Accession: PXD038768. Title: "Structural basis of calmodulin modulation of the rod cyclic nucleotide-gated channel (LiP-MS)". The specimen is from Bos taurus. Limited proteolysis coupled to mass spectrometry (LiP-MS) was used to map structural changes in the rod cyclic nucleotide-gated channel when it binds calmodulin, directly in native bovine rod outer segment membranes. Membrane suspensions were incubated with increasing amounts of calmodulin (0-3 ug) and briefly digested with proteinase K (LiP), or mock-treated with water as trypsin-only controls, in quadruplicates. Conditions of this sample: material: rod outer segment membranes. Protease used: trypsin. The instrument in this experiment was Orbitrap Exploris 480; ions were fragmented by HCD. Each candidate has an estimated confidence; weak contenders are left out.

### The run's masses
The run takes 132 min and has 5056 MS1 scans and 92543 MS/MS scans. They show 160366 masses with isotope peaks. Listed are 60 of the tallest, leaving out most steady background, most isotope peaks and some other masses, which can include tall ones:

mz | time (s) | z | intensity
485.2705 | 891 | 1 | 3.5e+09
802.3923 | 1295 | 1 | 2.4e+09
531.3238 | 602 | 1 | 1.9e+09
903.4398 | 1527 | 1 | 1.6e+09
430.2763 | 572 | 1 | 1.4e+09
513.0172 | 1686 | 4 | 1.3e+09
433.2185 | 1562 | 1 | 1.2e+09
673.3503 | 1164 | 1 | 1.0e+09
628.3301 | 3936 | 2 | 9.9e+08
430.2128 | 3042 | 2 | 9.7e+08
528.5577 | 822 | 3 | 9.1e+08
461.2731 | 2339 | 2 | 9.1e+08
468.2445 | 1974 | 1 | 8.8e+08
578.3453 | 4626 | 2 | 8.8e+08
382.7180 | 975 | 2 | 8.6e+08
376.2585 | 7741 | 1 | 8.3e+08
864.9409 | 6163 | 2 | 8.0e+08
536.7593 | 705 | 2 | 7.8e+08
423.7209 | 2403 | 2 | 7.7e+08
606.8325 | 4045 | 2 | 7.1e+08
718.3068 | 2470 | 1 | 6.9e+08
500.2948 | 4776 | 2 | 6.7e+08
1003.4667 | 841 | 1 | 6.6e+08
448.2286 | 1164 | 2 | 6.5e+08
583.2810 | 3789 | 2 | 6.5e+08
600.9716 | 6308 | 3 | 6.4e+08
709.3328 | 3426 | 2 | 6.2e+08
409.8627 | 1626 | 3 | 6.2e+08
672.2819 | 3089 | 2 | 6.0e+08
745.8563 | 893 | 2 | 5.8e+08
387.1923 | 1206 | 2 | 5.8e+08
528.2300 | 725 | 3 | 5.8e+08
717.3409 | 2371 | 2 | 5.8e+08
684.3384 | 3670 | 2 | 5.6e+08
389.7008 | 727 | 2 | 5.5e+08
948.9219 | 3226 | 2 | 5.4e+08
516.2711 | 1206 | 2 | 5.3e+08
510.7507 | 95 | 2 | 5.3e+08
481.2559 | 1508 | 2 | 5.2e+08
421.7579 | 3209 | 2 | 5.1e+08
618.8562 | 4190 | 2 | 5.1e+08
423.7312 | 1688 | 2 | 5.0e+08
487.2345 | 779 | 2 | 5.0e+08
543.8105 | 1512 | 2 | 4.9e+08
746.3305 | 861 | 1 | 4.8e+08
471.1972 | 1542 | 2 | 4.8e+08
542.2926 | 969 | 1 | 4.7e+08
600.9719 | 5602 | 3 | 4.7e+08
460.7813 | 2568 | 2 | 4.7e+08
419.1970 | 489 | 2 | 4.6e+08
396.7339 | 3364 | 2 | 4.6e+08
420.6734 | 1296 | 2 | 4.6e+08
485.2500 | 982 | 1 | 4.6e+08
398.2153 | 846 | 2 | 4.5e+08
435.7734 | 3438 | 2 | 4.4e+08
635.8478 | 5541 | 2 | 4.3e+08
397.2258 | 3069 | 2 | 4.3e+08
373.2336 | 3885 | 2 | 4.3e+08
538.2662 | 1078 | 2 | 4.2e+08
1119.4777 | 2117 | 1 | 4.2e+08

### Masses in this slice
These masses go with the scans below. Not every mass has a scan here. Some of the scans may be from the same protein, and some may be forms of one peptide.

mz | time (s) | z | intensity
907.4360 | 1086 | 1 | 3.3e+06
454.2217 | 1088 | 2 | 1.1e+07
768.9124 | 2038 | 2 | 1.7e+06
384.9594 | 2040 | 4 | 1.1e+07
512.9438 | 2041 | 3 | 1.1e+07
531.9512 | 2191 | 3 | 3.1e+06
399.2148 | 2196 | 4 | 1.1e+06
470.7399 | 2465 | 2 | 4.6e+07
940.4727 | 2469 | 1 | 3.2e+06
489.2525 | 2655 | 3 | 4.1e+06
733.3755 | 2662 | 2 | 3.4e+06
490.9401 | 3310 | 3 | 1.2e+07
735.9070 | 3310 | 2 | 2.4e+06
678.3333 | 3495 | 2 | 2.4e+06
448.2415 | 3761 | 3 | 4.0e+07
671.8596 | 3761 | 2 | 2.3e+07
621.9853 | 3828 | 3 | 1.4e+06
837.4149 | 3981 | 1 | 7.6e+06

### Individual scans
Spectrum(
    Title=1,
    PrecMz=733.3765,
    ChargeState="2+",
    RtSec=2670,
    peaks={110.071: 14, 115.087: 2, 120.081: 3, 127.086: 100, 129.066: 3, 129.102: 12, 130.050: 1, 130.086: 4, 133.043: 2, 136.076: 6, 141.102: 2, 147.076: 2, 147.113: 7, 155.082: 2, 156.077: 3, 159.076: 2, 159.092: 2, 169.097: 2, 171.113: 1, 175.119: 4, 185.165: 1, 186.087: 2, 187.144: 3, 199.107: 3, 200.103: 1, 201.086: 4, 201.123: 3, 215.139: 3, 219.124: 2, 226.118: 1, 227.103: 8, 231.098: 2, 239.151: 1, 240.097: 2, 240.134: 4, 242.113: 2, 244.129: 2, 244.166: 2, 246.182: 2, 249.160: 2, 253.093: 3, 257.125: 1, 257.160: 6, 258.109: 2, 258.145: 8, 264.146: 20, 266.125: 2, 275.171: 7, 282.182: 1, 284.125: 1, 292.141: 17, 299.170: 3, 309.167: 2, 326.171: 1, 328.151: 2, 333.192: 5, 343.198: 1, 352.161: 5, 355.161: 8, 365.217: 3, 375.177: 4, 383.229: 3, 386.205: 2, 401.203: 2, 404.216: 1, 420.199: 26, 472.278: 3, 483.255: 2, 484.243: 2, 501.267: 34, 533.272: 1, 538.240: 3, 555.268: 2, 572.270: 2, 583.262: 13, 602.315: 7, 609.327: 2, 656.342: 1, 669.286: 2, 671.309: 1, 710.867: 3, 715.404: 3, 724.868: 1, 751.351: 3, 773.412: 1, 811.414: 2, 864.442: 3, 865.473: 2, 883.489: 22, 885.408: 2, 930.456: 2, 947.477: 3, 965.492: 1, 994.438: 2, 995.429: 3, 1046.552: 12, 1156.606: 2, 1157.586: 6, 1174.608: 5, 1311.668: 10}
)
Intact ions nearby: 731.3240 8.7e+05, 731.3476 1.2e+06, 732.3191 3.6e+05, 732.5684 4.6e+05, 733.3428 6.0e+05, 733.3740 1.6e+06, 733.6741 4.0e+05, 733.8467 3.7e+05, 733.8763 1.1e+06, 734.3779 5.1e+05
Potential peptides:
#1 [Carbamidomethyl]-PHQYPALTPEQK [probable]
Protein: Fructose-bisphosphate aldolase (ALDOA, A0ABI0NJ70)
Peak assignments: 110.071 [immonium H] | 127.086 [a1] | 129.102 [y1-H2O] | 130.086 [y1-NH3] | 136.076 [immonium Y] | 141.102 [internal PA-CO] | 147.113 [y1] | 155.082 [b1] | 169.097 [internal PA] | 171.113 [internal TP-CO] | 187.144 [internal LT-CO] | 199.107 [internal TP] | 215.139 [internal LT] | 227.103 [internal PE] | 240.097 [internal EQ-H2O] | 257.160 [y2-H2O] | 258.109 [internal EQ] | 258.145 [y2-NH3] | 264.146 [a2] | 266.125 [internal HQ] | 275.171 [y2] | 282.182 [internal PAL] | 292.141 [b2] | 328.151 [internal TPE] | 355.161 [internal PEQ] | 383.229 [internal PALT] | 386.205 [y3-H2O] | 404.216 [y3] | 420.199 [b3] | 483.255 [y4-H2O] | 484.243 [y4-NH3] | 501.267 [y4] | 555.268 [a4] | 583.262 [b4] | 602.315 [y5] | 609.327 [internal PALTPE] | 656.342 [y11 2+] | 715.404 [y6] | 724.868 [parent-NH3 2+] | 751.351 [b6] | 864.442 [b7] | 865.473 [y8-H2O] | 883.489 [y8] | 947.477 [b8-H2O] | 965.492 [b8] | 1046.552 [y9] | 1156.606 [y10-H2O] | 1157.586 [y10-NH3] | 1174.608 [y10] | 1311.668 [y11]

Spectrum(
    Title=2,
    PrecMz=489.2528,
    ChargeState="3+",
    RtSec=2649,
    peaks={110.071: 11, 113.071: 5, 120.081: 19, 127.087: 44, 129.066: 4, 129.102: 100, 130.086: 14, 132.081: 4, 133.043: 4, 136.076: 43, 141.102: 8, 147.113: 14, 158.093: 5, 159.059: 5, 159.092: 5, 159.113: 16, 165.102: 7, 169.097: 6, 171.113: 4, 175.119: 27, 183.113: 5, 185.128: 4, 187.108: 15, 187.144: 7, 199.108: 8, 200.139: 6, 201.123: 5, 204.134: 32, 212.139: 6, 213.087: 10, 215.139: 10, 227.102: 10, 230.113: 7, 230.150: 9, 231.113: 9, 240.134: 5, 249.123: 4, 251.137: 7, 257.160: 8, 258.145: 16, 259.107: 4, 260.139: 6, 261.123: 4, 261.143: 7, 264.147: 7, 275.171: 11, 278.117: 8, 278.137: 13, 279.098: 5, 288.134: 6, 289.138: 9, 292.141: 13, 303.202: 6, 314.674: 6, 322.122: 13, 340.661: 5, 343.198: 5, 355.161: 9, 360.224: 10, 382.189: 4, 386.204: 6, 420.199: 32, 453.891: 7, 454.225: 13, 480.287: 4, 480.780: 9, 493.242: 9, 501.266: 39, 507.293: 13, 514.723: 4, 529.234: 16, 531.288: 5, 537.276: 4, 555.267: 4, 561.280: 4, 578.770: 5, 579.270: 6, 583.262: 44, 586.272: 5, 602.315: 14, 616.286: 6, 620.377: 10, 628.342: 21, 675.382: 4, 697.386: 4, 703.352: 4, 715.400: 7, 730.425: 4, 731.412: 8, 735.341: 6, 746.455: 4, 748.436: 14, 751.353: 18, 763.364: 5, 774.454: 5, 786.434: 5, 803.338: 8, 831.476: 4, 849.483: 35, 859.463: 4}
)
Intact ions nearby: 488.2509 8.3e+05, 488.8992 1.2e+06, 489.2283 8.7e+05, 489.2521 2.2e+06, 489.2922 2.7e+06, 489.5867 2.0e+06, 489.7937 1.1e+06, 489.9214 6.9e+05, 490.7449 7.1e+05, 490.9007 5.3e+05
Same neutral mass as scan 1, at another charge and at about the same time. Recurring here: that scan's b3, b4, b6, y1, y2, y4, y5 and y6.
Potential peptides:
#1 [Carbamidomethyl]-PHQYPALTPEQK [possible]
#2 PH[Carbamidomethyl]QYPALTPEQK [unlikely]
The peaks do not settle the modification site.
Protein: Fructose-bisphosphate aldolase (ALDOA, A0ABI0NJ70), if the peptide is right
Peak assignments (first sequence): 110.071 [immonium H] | 127.087 [a1] | 129.102 [y1-H2O] | 130.086 [y1-NH3] | 136.076 [immonium Y] | 147.113 [y1] | 251.137 [y4 2+] | 257.160 [y2-H2O] | 258.145 [y2-NH3] | 264.147 [a2] | 275.171 [y2] | 292.141 [b2] | 340.661 [b5 2+] | 355.161 [internal PEQ] | 386.204 [y3-H2O] | 420.199 [b3] | 501.266 [y4] | 555.267 [a4] | 583.262 [b4] | 602.315 [y5] | 697.386 [y6-H2O] | 715.400 [y6] | 751.353 [b6] | 786.434 [y7]

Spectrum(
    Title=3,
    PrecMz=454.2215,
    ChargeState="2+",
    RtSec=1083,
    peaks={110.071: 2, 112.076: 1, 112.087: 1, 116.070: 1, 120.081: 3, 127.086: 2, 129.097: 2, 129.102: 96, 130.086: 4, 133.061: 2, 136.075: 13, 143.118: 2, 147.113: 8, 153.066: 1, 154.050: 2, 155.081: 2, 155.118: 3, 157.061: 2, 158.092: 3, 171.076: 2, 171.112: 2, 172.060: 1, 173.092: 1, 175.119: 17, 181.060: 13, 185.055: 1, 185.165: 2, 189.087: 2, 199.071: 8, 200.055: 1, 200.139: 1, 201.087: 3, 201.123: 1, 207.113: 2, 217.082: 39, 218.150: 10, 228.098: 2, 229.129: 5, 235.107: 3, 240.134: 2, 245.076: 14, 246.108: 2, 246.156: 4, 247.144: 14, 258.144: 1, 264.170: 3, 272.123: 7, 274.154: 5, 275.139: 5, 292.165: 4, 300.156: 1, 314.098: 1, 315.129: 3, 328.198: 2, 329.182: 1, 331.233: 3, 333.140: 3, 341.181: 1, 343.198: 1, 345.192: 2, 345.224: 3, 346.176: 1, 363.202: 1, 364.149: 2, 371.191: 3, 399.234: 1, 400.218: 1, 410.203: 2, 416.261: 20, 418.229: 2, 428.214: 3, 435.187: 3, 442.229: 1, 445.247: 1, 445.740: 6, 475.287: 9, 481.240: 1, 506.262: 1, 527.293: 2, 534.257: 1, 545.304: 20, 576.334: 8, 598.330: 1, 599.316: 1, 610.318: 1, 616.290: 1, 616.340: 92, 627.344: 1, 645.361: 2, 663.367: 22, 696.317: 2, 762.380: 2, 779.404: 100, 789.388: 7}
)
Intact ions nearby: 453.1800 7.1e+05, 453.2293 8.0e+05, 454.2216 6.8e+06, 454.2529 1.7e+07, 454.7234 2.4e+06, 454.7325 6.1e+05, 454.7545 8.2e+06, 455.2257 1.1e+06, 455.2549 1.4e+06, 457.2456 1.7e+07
Potential peptides:
#1 DESTGSIAK [confident]
Protein: Fructose-bisphosphate aldolase (ALDOA, A0ABI0NJ70)
Peak assignments: 129.102 [y1-H2O] | 130.086 [y1-NH3] | 147.113 [y1] | 200.139 [y2-H2O] | 201.123 [y2-NH3] | 217.082 [a2] | 218.150 [y2] | 245.076 [b2] | 314.098 [b3-H2O] | 331.233 [y3] | 475.287 [y5] | 576.334 [y6] | 645.361 [y7-H2O] | 663.367 [y7]

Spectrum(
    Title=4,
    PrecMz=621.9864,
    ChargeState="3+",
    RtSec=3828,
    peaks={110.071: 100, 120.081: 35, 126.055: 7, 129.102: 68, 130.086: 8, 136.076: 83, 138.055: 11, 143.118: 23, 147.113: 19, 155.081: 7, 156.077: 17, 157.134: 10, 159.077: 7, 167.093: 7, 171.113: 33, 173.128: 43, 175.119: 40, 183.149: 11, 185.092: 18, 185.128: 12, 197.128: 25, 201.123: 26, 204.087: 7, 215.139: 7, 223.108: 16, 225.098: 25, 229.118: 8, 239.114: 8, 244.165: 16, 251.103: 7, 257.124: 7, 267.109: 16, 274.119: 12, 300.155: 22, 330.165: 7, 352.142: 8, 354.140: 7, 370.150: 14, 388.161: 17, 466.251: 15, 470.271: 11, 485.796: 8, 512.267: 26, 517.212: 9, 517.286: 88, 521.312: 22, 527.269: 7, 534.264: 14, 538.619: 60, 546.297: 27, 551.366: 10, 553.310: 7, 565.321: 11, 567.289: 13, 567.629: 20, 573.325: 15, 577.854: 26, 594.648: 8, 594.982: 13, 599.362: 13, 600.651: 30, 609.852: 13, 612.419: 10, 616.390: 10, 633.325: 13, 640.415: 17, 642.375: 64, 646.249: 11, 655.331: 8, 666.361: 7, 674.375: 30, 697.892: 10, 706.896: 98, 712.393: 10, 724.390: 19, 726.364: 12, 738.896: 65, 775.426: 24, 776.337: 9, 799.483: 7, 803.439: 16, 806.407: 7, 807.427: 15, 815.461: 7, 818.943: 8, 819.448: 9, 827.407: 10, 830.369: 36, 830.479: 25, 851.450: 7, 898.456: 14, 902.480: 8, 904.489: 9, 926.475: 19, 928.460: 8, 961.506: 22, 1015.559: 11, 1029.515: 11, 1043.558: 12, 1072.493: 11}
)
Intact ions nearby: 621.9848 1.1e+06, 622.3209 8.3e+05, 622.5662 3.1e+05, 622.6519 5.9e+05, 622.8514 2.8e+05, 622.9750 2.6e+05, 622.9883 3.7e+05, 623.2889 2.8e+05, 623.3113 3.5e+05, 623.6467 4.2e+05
Potential peptides:
#1 YSHEEIAM[Oxidation]ATVTALRR [confident]
Protein: Fructose-bisphosphate aldolase (ALDOA, A0ABI0NJ70)
Peak assignments: 110.071 [immonium H] | 136.076 [immonium Y] | 175.119 [y1] | 223.108 [a2] | 251.103 [b2] | 354.140 [internal SHE] | 370.150 [b3-H2O] | 388.161 [b3] | 521.312 [y10-CH4SO 2+] | 538.619 [y14 3+] | 553.310 [y10 2+] | 567.629 [y15 3+] | 577.854 [y11-CH4SO 2+] | 599.362 [y5-NH3] | 600.651 [parent-CH4SO 3+] | 609.852 [y11 2+] | 616.390 [y5] | 642.375 [y12-CH4SO 2+] | 646.249 [b5] | 674.375 [y12 2+] | 706.896 [y13-CH4SO 2+] | 738.896 [y13 2+] | 775.426 [y14-CH4SO 2+] | 799.483 [y7-NH3] | 807.427 [y14 2+] | 830.369 [b7]

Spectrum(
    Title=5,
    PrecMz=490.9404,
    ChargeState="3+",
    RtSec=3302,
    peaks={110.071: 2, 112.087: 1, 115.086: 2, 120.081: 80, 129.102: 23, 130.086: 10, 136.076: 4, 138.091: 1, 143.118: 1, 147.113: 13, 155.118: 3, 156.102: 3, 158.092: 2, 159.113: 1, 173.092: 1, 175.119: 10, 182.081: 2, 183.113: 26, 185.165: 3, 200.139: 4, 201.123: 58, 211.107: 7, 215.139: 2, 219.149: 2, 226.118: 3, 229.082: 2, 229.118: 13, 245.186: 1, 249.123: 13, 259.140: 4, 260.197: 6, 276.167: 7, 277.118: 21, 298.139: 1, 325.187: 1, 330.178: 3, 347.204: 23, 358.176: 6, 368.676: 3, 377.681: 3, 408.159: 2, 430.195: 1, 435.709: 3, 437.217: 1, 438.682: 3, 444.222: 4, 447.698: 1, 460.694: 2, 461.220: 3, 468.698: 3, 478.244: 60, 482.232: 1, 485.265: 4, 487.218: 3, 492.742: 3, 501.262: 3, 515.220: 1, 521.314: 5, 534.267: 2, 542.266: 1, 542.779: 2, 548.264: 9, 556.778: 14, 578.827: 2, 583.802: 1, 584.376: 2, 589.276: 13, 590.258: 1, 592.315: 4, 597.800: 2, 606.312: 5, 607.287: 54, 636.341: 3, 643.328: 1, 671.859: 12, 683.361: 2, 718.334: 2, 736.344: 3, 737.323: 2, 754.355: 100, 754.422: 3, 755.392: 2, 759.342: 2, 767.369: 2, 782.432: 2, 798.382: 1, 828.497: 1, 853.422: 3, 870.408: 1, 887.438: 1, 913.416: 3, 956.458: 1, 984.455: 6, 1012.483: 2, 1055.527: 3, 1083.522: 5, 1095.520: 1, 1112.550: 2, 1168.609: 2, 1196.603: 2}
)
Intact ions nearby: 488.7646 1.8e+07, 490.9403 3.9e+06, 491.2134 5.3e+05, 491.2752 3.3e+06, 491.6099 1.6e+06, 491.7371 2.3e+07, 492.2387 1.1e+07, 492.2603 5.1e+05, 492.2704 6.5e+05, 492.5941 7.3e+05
Potential peptides:
#1 KADDGRPFPQVIK [confident]
Protein: Fructose-bisphosphate aldolase (ALDOA, A0ABI0NJ70)
Peak assignments: 112.087 [immonium R-NH3] | 120.081 [immonium F] | 129.102 [y1-H2O] | 130.086 [y1-NH3] | 147.113 [y1] | 183.113 [b2-NH3] | 200.139 [b2] | 260.197 [y2] | 298.139 [b3-NH3] | 325.187 [internal PQV] | 430.195 [b4] | 435.709 [b8-NH3 2+] | 444.222 [b8 2+] | 485.265 [parent-NH3 3+] | 487.218 [b5] | 521.314 [y9 2+] | 548.264 [b10-NH3 2+] | 556.778 [b10 2+] | 578.827 [y10 2+] | 584.376 [y5] | 597.800 [b11-NH3 2+] | 606.312 [b11 2+] | 636.341 [y11 2+] | 671.859 [y12 2+] | 828.497 [y7] | 870.408 [b8-NH3] | 887.438 [b8] | 1095.520 [b10-NH3] | 1112.550 [b10]

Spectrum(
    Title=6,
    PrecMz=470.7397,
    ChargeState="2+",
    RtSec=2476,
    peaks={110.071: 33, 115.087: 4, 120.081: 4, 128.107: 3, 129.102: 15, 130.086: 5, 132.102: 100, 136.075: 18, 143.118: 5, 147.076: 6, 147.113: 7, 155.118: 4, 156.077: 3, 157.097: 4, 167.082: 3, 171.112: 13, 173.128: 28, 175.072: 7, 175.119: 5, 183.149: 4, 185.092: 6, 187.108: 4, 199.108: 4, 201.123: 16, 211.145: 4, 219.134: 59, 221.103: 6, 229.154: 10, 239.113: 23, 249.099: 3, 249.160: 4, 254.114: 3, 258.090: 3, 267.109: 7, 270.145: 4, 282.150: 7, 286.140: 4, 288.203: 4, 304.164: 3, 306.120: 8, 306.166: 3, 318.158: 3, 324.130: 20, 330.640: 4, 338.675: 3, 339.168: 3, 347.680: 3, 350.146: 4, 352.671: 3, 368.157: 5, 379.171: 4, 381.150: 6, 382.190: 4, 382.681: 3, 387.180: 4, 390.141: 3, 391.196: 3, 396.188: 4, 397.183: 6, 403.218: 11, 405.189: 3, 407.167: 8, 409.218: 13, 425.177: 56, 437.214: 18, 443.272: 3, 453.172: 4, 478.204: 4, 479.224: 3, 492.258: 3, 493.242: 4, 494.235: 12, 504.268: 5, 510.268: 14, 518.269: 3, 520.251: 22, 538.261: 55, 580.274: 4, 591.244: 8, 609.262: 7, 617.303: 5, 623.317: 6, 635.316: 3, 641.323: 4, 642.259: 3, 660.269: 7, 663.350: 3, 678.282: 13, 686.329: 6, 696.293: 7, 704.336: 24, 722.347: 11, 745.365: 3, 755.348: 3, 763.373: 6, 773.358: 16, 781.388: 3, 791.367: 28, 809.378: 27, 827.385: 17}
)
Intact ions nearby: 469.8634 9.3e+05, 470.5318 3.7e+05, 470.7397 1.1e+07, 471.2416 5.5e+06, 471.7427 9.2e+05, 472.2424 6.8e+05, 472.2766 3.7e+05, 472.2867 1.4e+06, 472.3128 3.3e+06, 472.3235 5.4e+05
Potential peptides:
#1 IGEHTPSSL [confident]
Protein: Fructose-bisphosphate aldolase (ALDOA, A0ABI0NJ70)
Peak assignments: 110.071 [immonium H] | 132.102 [y1] | 143.118 [a2] | 147.076 [internal SS-CO] | 157.097 [internal PS-CO] | 167.082 [internal PS-H2O] | 171.112 [b2] | 175.072 [internal SS] | 185.092 [internal PS] | 199.108 [internal TP] | 201.123 [y2-H2O] | 219.134 [y2] | 221.103 [internal HT-H2O] | 239.113 [internal HT] | 249.099 [internal EH-H2O] | 267.109 [internal EH] | 286.140 [internal TPS] | 306.120 [internal GEH-H2O] | 306.166 [y3] | 318.158 [b6 2+] | 324.130 [internal GEH] | 350.146 [internal EHT-H2O] | 352.671 [b7-H2O 2+] | 368.157 [internal EHT] | 396.188 [b8-H2O 2+] | 403.218 [y4] | 405.189 [b8 2+] | 409.218 [a4] | 425.177 [internal GEHT] | 437.214 [b4] | 504.268 [y5] | 510.268 [a5] | 520.251 [b5-H2O] | 538.261 [b5] | 617.303 [b6-H2O] | 623.317 [y6-H2O] | 635.316 [b6] | 641.323 [y6] | 704.336 [b7-H2O] | 722.347 [b7] | 781.388 [a8] | 791.367 [b8-H2O] | 809.378 [b8] | 827.385 [y8]

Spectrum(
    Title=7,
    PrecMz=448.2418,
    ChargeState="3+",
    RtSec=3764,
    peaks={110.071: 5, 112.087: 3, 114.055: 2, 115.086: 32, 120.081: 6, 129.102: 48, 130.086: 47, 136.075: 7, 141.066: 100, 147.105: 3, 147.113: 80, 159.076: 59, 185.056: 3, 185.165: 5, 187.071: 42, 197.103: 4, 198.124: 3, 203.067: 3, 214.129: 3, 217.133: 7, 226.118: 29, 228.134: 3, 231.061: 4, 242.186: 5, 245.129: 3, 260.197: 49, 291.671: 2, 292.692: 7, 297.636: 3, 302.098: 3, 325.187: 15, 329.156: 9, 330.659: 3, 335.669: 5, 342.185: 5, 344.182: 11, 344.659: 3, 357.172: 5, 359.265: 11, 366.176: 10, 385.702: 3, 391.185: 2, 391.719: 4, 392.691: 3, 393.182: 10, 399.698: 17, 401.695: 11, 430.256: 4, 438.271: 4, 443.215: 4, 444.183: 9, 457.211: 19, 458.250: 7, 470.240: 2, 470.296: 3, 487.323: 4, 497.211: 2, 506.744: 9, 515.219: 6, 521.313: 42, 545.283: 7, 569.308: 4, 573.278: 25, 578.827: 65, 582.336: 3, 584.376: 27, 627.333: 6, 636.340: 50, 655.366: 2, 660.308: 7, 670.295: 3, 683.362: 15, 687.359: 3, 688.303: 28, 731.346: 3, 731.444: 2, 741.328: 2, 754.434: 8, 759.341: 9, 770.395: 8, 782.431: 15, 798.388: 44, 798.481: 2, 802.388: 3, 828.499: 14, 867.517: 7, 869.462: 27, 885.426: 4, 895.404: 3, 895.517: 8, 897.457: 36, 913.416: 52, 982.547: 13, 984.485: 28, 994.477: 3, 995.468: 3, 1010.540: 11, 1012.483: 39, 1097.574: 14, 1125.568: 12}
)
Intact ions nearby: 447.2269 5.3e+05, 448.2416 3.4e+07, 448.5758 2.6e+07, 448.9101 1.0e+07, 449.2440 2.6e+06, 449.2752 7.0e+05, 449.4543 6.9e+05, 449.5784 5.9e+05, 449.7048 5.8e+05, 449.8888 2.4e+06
Against scan 5, this peptide measures about 128.10 Da lighter. Shared peaks include scan 5's y1, y2, y5, y7, y9 2+, y10 2+ and y11 2+. Moved by the same mass: scan 5's b4 to 302.098 (b3 here), b8 to 759.341 (b7 here).
Potential peptides:
#1 ADDGRPFPQVIK [confident]
Protein: Fructose-bisphosphate aldolase (ALDOA, A0ABI0NJ70)
Peak assignments: 112.087 [immonium R-NH3] | 120.081 [immonium F] | 129.102 [y1-H2O] | 130.086 [y1-NH3] | 147.113 [y1] | 159.076 [a2] | 187.071 [b2] | 242.186 [y2-H2O] | 260.197 [y2] | 292.692 [y5 2+] | 297.636 [b6-H2O 2+] | 302.098 [b3] | 325.187 [internal PQV] | 329.156 [internal DGR] | 359.265 [y3] | 438.271 [internal PQVI] | 444.183 [internal DDGR] | 458.250 [internal GRPF] | 470.240 [internal PFPQ] | 470.296 [y4-NH3] | 487.323 [y4] | 497.211 [b5-H2O] | 515.219 [b5] | 521.313 [y9 2+] | 569.308 [internal PFPQV] | 578.827 [y10 2+] | 584.376 [y5] | 627.333 [y11-H2O 2+] | 636.340 [y11 2+] | 731.346 [a7] | 731.444 [y6] | 741.328 [b7-H2O] | 759.341 [b7] | 828.499 [y7]

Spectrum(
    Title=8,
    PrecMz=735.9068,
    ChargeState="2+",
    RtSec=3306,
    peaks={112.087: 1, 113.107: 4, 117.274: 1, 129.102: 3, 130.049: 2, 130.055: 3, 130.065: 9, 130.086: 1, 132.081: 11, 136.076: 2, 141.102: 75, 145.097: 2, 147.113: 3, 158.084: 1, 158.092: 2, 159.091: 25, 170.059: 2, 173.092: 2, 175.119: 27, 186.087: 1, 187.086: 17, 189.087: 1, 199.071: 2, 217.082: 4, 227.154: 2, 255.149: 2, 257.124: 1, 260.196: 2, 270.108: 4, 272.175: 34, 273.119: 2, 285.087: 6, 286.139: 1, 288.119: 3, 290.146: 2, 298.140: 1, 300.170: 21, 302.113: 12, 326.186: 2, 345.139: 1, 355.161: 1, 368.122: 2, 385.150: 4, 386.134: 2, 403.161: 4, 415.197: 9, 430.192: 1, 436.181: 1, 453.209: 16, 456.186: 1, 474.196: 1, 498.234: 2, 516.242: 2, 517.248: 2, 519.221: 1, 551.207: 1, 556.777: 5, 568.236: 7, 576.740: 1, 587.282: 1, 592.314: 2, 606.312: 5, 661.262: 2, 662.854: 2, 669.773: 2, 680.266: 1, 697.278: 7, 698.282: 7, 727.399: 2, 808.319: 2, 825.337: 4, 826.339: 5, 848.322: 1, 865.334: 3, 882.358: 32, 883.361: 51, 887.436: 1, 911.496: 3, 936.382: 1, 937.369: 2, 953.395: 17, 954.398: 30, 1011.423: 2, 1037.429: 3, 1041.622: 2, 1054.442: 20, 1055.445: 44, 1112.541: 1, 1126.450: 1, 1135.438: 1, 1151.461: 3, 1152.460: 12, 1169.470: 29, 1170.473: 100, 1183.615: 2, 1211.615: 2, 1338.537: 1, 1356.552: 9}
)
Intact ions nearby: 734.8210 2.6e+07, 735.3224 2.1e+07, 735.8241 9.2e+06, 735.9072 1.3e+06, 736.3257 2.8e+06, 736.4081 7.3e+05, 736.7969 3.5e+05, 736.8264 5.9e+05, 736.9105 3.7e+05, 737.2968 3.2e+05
Potential peptides:
#1 KADDGRPFPQVIK [unlikely]
Protein: Fructose-bisphosphate aldolase (ALDOA, A0ABI0NJ70), if the peptide is right
Peak assignments: 112.087 [immonium R-NH3] | 129.102 [y1-H2O] | 130.086 [y1-NH3] | 147.113 [y1] | 260.196 [y2] | 298.140 [b3-NH3] | 430.192 [b4] | 556.777 [b10 2+] | 606.312 [b11 2+] | 662.854 [b12 2+] | 727.399 [parent-NH3 2+] | 887.436 [b8] | 1041.622 [y9] | 1112.541 [b10] | 1183.615 [a11] | 1211.615 [b11]

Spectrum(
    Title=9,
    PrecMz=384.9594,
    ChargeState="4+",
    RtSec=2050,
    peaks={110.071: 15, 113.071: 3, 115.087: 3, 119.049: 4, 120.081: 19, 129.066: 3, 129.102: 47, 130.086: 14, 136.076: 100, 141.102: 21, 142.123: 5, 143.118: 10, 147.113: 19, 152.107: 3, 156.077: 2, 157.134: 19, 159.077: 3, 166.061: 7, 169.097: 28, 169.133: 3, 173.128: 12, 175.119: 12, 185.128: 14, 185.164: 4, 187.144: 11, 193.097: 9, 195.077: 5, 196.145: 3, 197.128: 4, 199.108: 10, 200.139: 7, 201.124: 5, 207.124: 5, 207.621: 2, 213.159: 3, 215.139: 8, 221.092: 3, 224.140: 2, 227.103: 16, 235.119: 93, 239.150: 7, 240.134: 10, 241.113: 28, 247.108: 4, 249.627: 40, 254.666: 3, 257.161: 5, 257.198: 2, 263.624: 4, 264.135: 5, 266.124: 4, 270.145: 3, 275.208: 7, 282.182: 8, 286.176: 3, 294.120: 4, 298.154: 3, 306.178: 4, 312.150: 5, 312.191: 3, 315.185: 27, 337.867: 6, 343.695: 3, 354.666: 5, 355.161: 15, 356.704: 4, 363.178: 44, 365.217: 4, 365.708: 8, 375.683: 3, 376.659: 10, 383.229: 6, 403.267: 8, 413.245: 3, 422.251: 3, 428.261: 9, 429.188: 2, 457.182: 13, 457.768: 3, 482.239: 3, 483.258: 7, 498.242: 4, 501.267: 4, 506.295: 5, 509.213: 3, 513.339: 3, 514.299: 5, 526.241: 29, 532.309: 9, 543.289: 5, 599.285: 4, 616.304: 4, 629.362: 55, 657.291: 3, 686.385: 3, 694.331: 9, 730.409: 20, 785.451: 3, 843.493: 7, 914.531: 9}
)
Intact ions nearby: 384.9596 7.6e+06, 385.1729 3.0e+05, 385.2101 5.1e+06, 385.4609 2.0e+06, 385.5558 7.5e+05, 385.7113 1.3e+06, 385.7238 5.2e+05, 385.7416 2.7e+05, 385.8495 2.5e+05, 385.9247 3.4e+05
Potential peptides:
#1 PHQYPALTPEQKK [confident]
Protein: Fructose-bisphosphate aldolase (ALDOA, A0ABI0NJ70)
Peak assignments: 110.071 [immonium H] | 129.102 [y1-H2O] | 130.086 [y1-NH3] | 136.076 [immonium Y] | 141.102 [internal PA-CO] | 147.113 [y1] | 157.134 [internal AL-CO] | 169.097 [internal PA] | 185.128 [internal AL] | 187.144 [internal LT-CO] | 197.128 [internal LT-H2O] | 199.108 [internal TP] | 207.124 [a2] | 215.139 [internal LT] | 227.103 [internal PE] | 235.119 [b2] | 257.161 [internal QK] | 257.198 [y2-H2O] | 263.624 [b4 2+] | 266.124 [internal HQ] | 275.208 [y2] | 282.182 [internal PAL] | 286.176 [internal ALT] | 306.178 [y5-H2O 2+] | 312.150 [b5 2+] | 312.191 [internal LTP] | 315.185 [y5 2+] | 337.867 [y9 3+] | 355.161 [internal PEQ] | 356.704 [y6-H2O 2+] | 363.178 [b3] | 365.708 [y6 2+] | 383.229 [internal PALT] | 403.267 [y3] | 413.245 [y7-H2O 2+] | 422.251 [y7 2+] | 429.188 [internal HQY] | 457.768 [y8 2+] | 483.258 [internal PEQK] | 506.295 [y9 2+] | 509.213 [b4-NH3] | 514.299 [y4-H2O] | 526.241 [b4] | 532.309 [y4] | 629.362 [y5] | 694.331 [b6] | 730.409 [y6] | 843.493 [y7] | 914.531 [y8]

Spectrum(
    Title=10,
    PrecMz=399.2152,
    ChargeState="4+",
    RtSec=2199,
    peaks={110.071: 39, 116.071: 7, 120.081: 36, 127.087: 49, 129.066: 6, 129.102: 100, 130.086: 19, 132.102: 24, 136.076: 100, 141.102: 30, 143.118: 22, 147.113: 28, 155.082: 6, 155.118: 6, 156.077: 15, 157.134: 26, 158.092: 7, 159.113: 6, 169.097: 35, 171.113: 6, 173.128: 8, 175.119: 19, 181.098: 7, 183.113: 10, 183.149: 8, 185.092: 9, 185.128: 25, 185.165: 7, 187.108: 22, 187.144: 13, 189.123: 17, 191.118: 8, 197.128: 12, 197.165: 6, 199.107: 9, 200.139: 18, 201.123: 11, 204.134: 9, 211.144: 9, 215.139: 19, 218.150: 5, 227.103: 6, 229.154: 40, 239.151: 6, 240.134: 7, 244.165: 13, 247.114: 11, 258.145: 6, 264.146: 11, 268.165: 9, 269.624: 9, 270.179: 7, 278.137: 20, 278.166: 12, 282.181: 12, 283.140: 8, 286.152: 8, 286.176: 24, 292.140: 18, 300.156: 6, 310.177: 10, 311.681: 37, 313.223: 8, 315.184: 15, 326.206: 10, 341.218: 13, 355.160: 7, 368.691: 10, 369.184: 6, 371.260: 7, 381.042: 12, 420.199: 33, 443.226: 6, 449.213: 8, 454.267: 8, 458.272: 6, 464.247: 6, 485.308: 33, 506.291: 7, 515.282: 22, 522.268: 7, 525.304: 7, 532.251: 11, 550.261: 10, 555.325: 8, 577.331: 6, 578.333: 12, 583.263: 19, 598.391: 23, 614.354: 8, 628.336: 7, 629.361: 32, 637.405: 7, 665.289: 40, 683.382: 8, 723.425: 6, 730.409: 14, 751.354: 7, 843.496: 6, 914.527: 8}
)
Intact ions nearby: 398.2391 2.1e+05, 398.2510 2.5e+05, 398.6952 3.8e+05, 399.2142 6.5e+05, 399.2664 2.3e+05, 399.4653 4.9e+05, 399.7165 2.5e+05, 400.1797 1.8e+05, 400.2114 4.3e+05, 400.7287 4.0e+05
Relative to scan 9, this peptide measures about 57.02 Da heavier. The peaks in common include scan 9's y1, y5, y5 2+, y6, y7, y8 and y9 2+. Shifted by that mass: scan 9's b2 to 292.140, b3 to 420.199, b4 to 583.263, b6 to 751.354.
Potential peptides:
#1 [Carbamidomethyl]-PHQYPALTPEQKK [likely]
#2 PH[Carbamidomethyl]QYPALTPEQKK [unlikely]
The peaks do not settle the modification site.
Protein: Fructose-bisphosphate aldolase (ALDOA, A0ABI0NJ70)
Peak assignments (first sequence): 110.071 [immonium H] | 127.087 [a1] | 129.102 [y1-H2O] | 130.086 [y1-NH3] | 136.076 [immonium Y] | 147.113 [y1] | 155.082 [b1] | 258.145 [y4-NH3 2+] | 264.146 [a2] | 268.165 [internal ALT-H2O] | 282.181 [internal PAL] | 286.176 [internal ALT] | 292.140 [b2] | 315.184 [y5 2+] | 355.160 [internal PEQ] | 420.199 [b3] | 506.291 [y9 2+] | 515.282 [y4-NH3] | 583.263 [b4] | 629.361 [y5] | 730.409 [y6] | 751.354 [b6] | 843.496 [y7] | 914.527 [y8]

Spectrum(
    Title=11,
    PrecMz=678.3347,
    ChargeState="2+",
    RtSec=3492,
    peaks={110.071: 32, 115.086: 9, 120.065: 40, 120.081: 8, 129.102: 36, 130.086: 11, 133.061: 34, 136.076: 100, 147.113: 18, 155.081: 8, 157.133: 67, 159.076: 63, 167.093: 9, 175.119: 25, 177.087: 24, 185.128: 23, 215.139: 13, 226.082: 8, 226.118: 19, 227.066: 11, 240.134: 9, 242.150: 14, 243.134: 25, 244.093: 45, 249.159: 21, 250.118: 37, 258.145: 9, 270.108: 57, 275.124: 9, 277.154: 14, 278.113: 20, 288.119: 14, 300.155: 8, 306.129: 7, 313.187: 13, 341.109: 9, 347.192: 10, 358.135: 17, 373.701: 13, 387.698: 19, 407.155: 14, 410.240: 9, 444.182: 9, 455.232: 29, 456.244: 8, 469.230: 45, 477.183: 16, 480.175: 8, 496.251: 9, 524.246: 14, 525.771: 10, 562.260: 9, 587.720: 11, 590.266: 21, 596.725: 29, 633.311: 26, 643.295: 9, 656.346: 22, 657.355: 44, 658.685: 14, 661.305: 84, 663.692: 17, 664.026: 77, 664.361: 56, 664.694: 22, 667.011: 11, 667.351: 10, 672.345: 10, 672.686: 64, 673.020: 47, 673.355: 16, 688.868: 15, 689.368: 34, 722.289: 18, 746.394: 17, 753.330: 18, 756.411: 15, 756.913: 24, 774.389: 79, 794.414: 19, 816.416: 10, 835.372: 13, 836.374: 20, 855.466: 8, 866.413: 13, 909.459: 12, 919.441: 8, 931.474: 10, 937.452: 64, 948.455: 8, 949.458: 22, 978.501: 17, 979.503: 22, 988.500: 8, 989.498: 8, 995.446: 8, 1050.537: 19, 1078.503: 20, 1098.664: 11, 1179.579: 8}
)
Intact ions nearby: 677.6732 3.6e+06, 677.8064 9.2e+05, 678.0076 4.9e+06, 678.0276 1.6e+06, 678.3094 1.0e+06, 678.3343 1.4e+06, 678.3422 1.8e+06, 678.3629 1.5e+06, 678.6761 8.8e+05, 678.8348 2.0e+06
Potential peptides:
#1 ALSDHHIYLEGT [confident]
Protein: Fructose-bisphosphate aldolase (ALDOA, A0ABI0NJ70)
Peak assignments: 110.071 [immonium H] | 120.065 [y1] | 136.076 [immonium Y] | 157.133 [a2] | 159.076 [y2-H2O] | 177.087 [y2] | 185.128 [b2] | 288.119 [y3-H2O] | 300.155 [internal LEG] | 306.129 [y3] | 387.698 [b7 2+] | 469.230 [b8 2+] | 477.183 [internal SDHH] | 496.251 [a5] | 524.246 [b5] | 525.771 [b9 2+] | 633.311 [a6] | 643.295 [b6-H2O] | 661.305 [b6] | 746.394 [a7] | 774.389 [b7] | 909.459 [a8] | 919.441 [b8-H2O] | 937.452 [b8] | 1050.537 [b9] | 1179.579 [b10]

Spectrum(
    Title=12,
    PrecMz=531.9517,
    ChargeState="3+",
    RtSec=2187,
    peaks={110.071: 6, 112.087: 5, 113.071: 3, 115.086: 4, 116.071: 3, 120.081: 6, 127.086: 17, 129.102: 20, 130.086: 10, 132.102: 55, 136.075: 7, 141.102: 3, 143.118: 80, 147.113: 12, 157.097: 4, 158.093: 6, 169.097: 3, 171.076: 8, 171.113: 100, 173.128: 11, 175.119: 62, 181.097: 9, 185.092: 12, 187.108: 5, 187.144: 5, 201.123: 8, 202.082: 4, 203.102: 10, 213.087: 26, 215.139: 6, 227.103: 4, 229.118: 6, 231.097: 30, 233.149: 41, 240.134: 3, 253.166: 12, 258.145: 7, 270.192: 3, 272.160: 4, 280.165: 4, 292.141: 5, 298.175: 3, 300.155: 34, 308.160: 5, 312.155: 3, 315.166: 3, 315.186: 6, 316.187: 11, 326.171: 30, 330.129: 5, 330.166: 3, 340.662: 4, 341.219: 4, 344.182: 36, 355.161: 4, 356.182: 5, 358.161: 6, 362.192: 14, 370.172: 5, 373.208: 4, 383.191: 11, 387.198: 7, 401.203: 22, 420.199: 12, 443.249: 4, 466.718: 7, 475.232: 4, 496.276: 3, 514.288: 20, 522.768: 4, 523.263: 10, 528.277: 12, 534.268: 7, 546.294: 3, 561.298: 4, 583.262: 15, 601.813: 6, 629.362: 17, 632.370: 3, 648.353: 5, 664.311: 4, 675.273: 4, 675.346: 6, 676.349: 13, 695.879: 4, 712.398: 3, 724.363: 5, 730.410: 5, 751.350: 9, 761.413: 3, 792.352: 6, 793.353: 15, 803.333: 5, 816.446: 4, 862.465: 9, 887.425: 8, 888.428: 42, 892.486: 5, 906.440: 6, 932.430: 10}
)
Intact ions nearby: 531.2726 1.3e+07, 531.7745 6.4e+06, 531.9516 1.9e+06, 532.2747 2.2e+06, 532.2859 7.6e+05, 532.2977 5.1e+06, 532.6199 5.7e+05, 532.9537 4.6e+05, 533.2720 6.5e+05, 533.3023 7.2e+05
Against scan 9, this peptide measures about 57.02 Da heavier. Shared peaks include scan 9's y1, y5, y5 2+ and y6. Moved by the same mass, divided by the ion's charge: that scan's b2 to 292.141, b3 to 420.199, b4 to 583.262, b5 2+ to 340.662, b6 to 751.350.
Potential peptides:
#1 [Carbamidomethyl]-PHQYPALTPEQKK [possible]
#2 PH[Carbamidomethyl]QYPALTPEQKK [unlikely]
The peaks do not settle the modification site.
Protein: Fructose-bisphosphate aldolase (ALDOA, A0ABI0NJ70), if the peptide is right
Peak assignments (first sequence): 110.071 [immonium H] | 127.086 [a1] | 129.102 [y1-H2O] | 130.086 [y1-NH3] | 136.075 [immonium Y] | 147.113 [y1] | 258.145 [y4-NH3 2+] | 292.141 [b2] | 315.186 [y5 2+] | 340.662 [b5 2+] | 420.199 [b3] | 522.768 [b9-H2O 2+] | 523.263 [b9-NH3 2+] | 583.262 [b4] | 629.362 [y5] | 712.398 [y6-H2O] | 724.363 [b12 2+] | 730.410 [y6] | 751.350 [b6]

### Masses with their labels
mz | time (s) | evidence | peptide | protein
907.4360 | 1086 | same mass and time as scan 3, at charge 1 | DESTGSIAK | ALDOA
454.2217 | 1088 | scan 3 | DESTGSIAK | ALDOA
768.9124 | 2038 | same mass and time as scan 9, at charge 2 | PHQYPALTPEQKK | ALDOA
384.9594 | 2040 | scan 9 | PHQYPALTPEQKK | ALDOA
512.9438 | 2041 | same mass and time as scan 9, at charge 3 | PHQYPALTPEQKK | ALDOA
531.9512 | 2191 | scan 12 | [Carbamidomethyl]-PHQYPALTPEQKK (uncertain) | ALDOA, if the peptide is right
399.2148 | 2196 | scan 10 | [Carbamidomethyl]-PHQYPALTPEQKK (site uncertain) | ALDOA
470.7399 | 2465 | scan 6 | IGEHTPSSL | ALDOA
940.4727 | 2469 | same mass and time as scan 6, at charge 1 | IGEHTPSSL | ALDOA
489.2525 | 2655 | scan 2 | [Carbamidomethyl]-PHQYPALTPEQK (uncertain) | ALDOA, if the peptide is right
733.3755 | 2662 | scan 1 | [Carbamidomethyl]-PHQYPALTPEQK | ALDOA
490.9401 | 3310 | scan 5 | KADDGRPFPQVIK | ALDOA
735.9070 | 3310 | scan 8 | KADDGRPFPQVIK (only a guess) | ALDOA, if the peptide is right
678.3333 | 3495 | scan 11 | ALSDHHIYLEGT | ALDOA
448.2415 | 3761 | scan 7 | ADDGRPFPQVIK | ALDOA
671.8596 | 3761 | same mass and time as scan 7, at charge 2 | ADDGRPFPQVIK | ALDOA
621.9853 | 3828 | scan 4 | YSHEEIAM[Oxidation]ATVTALRR | ALDOA
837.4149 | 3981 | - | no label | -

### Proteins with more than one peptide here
- Scans 1, 3, 4, 5, 6, 7, 9, 10 and 11: 8 peptides of Fructose-bisphosphate aldolase (ALDOA, A0ABI0NJ70). These scans cover residues 83-95, 115-123, 168-180, 235-243, 297-308 and 325-340 of its 445 residues. Scans 2, 8 and 12 may belong here too.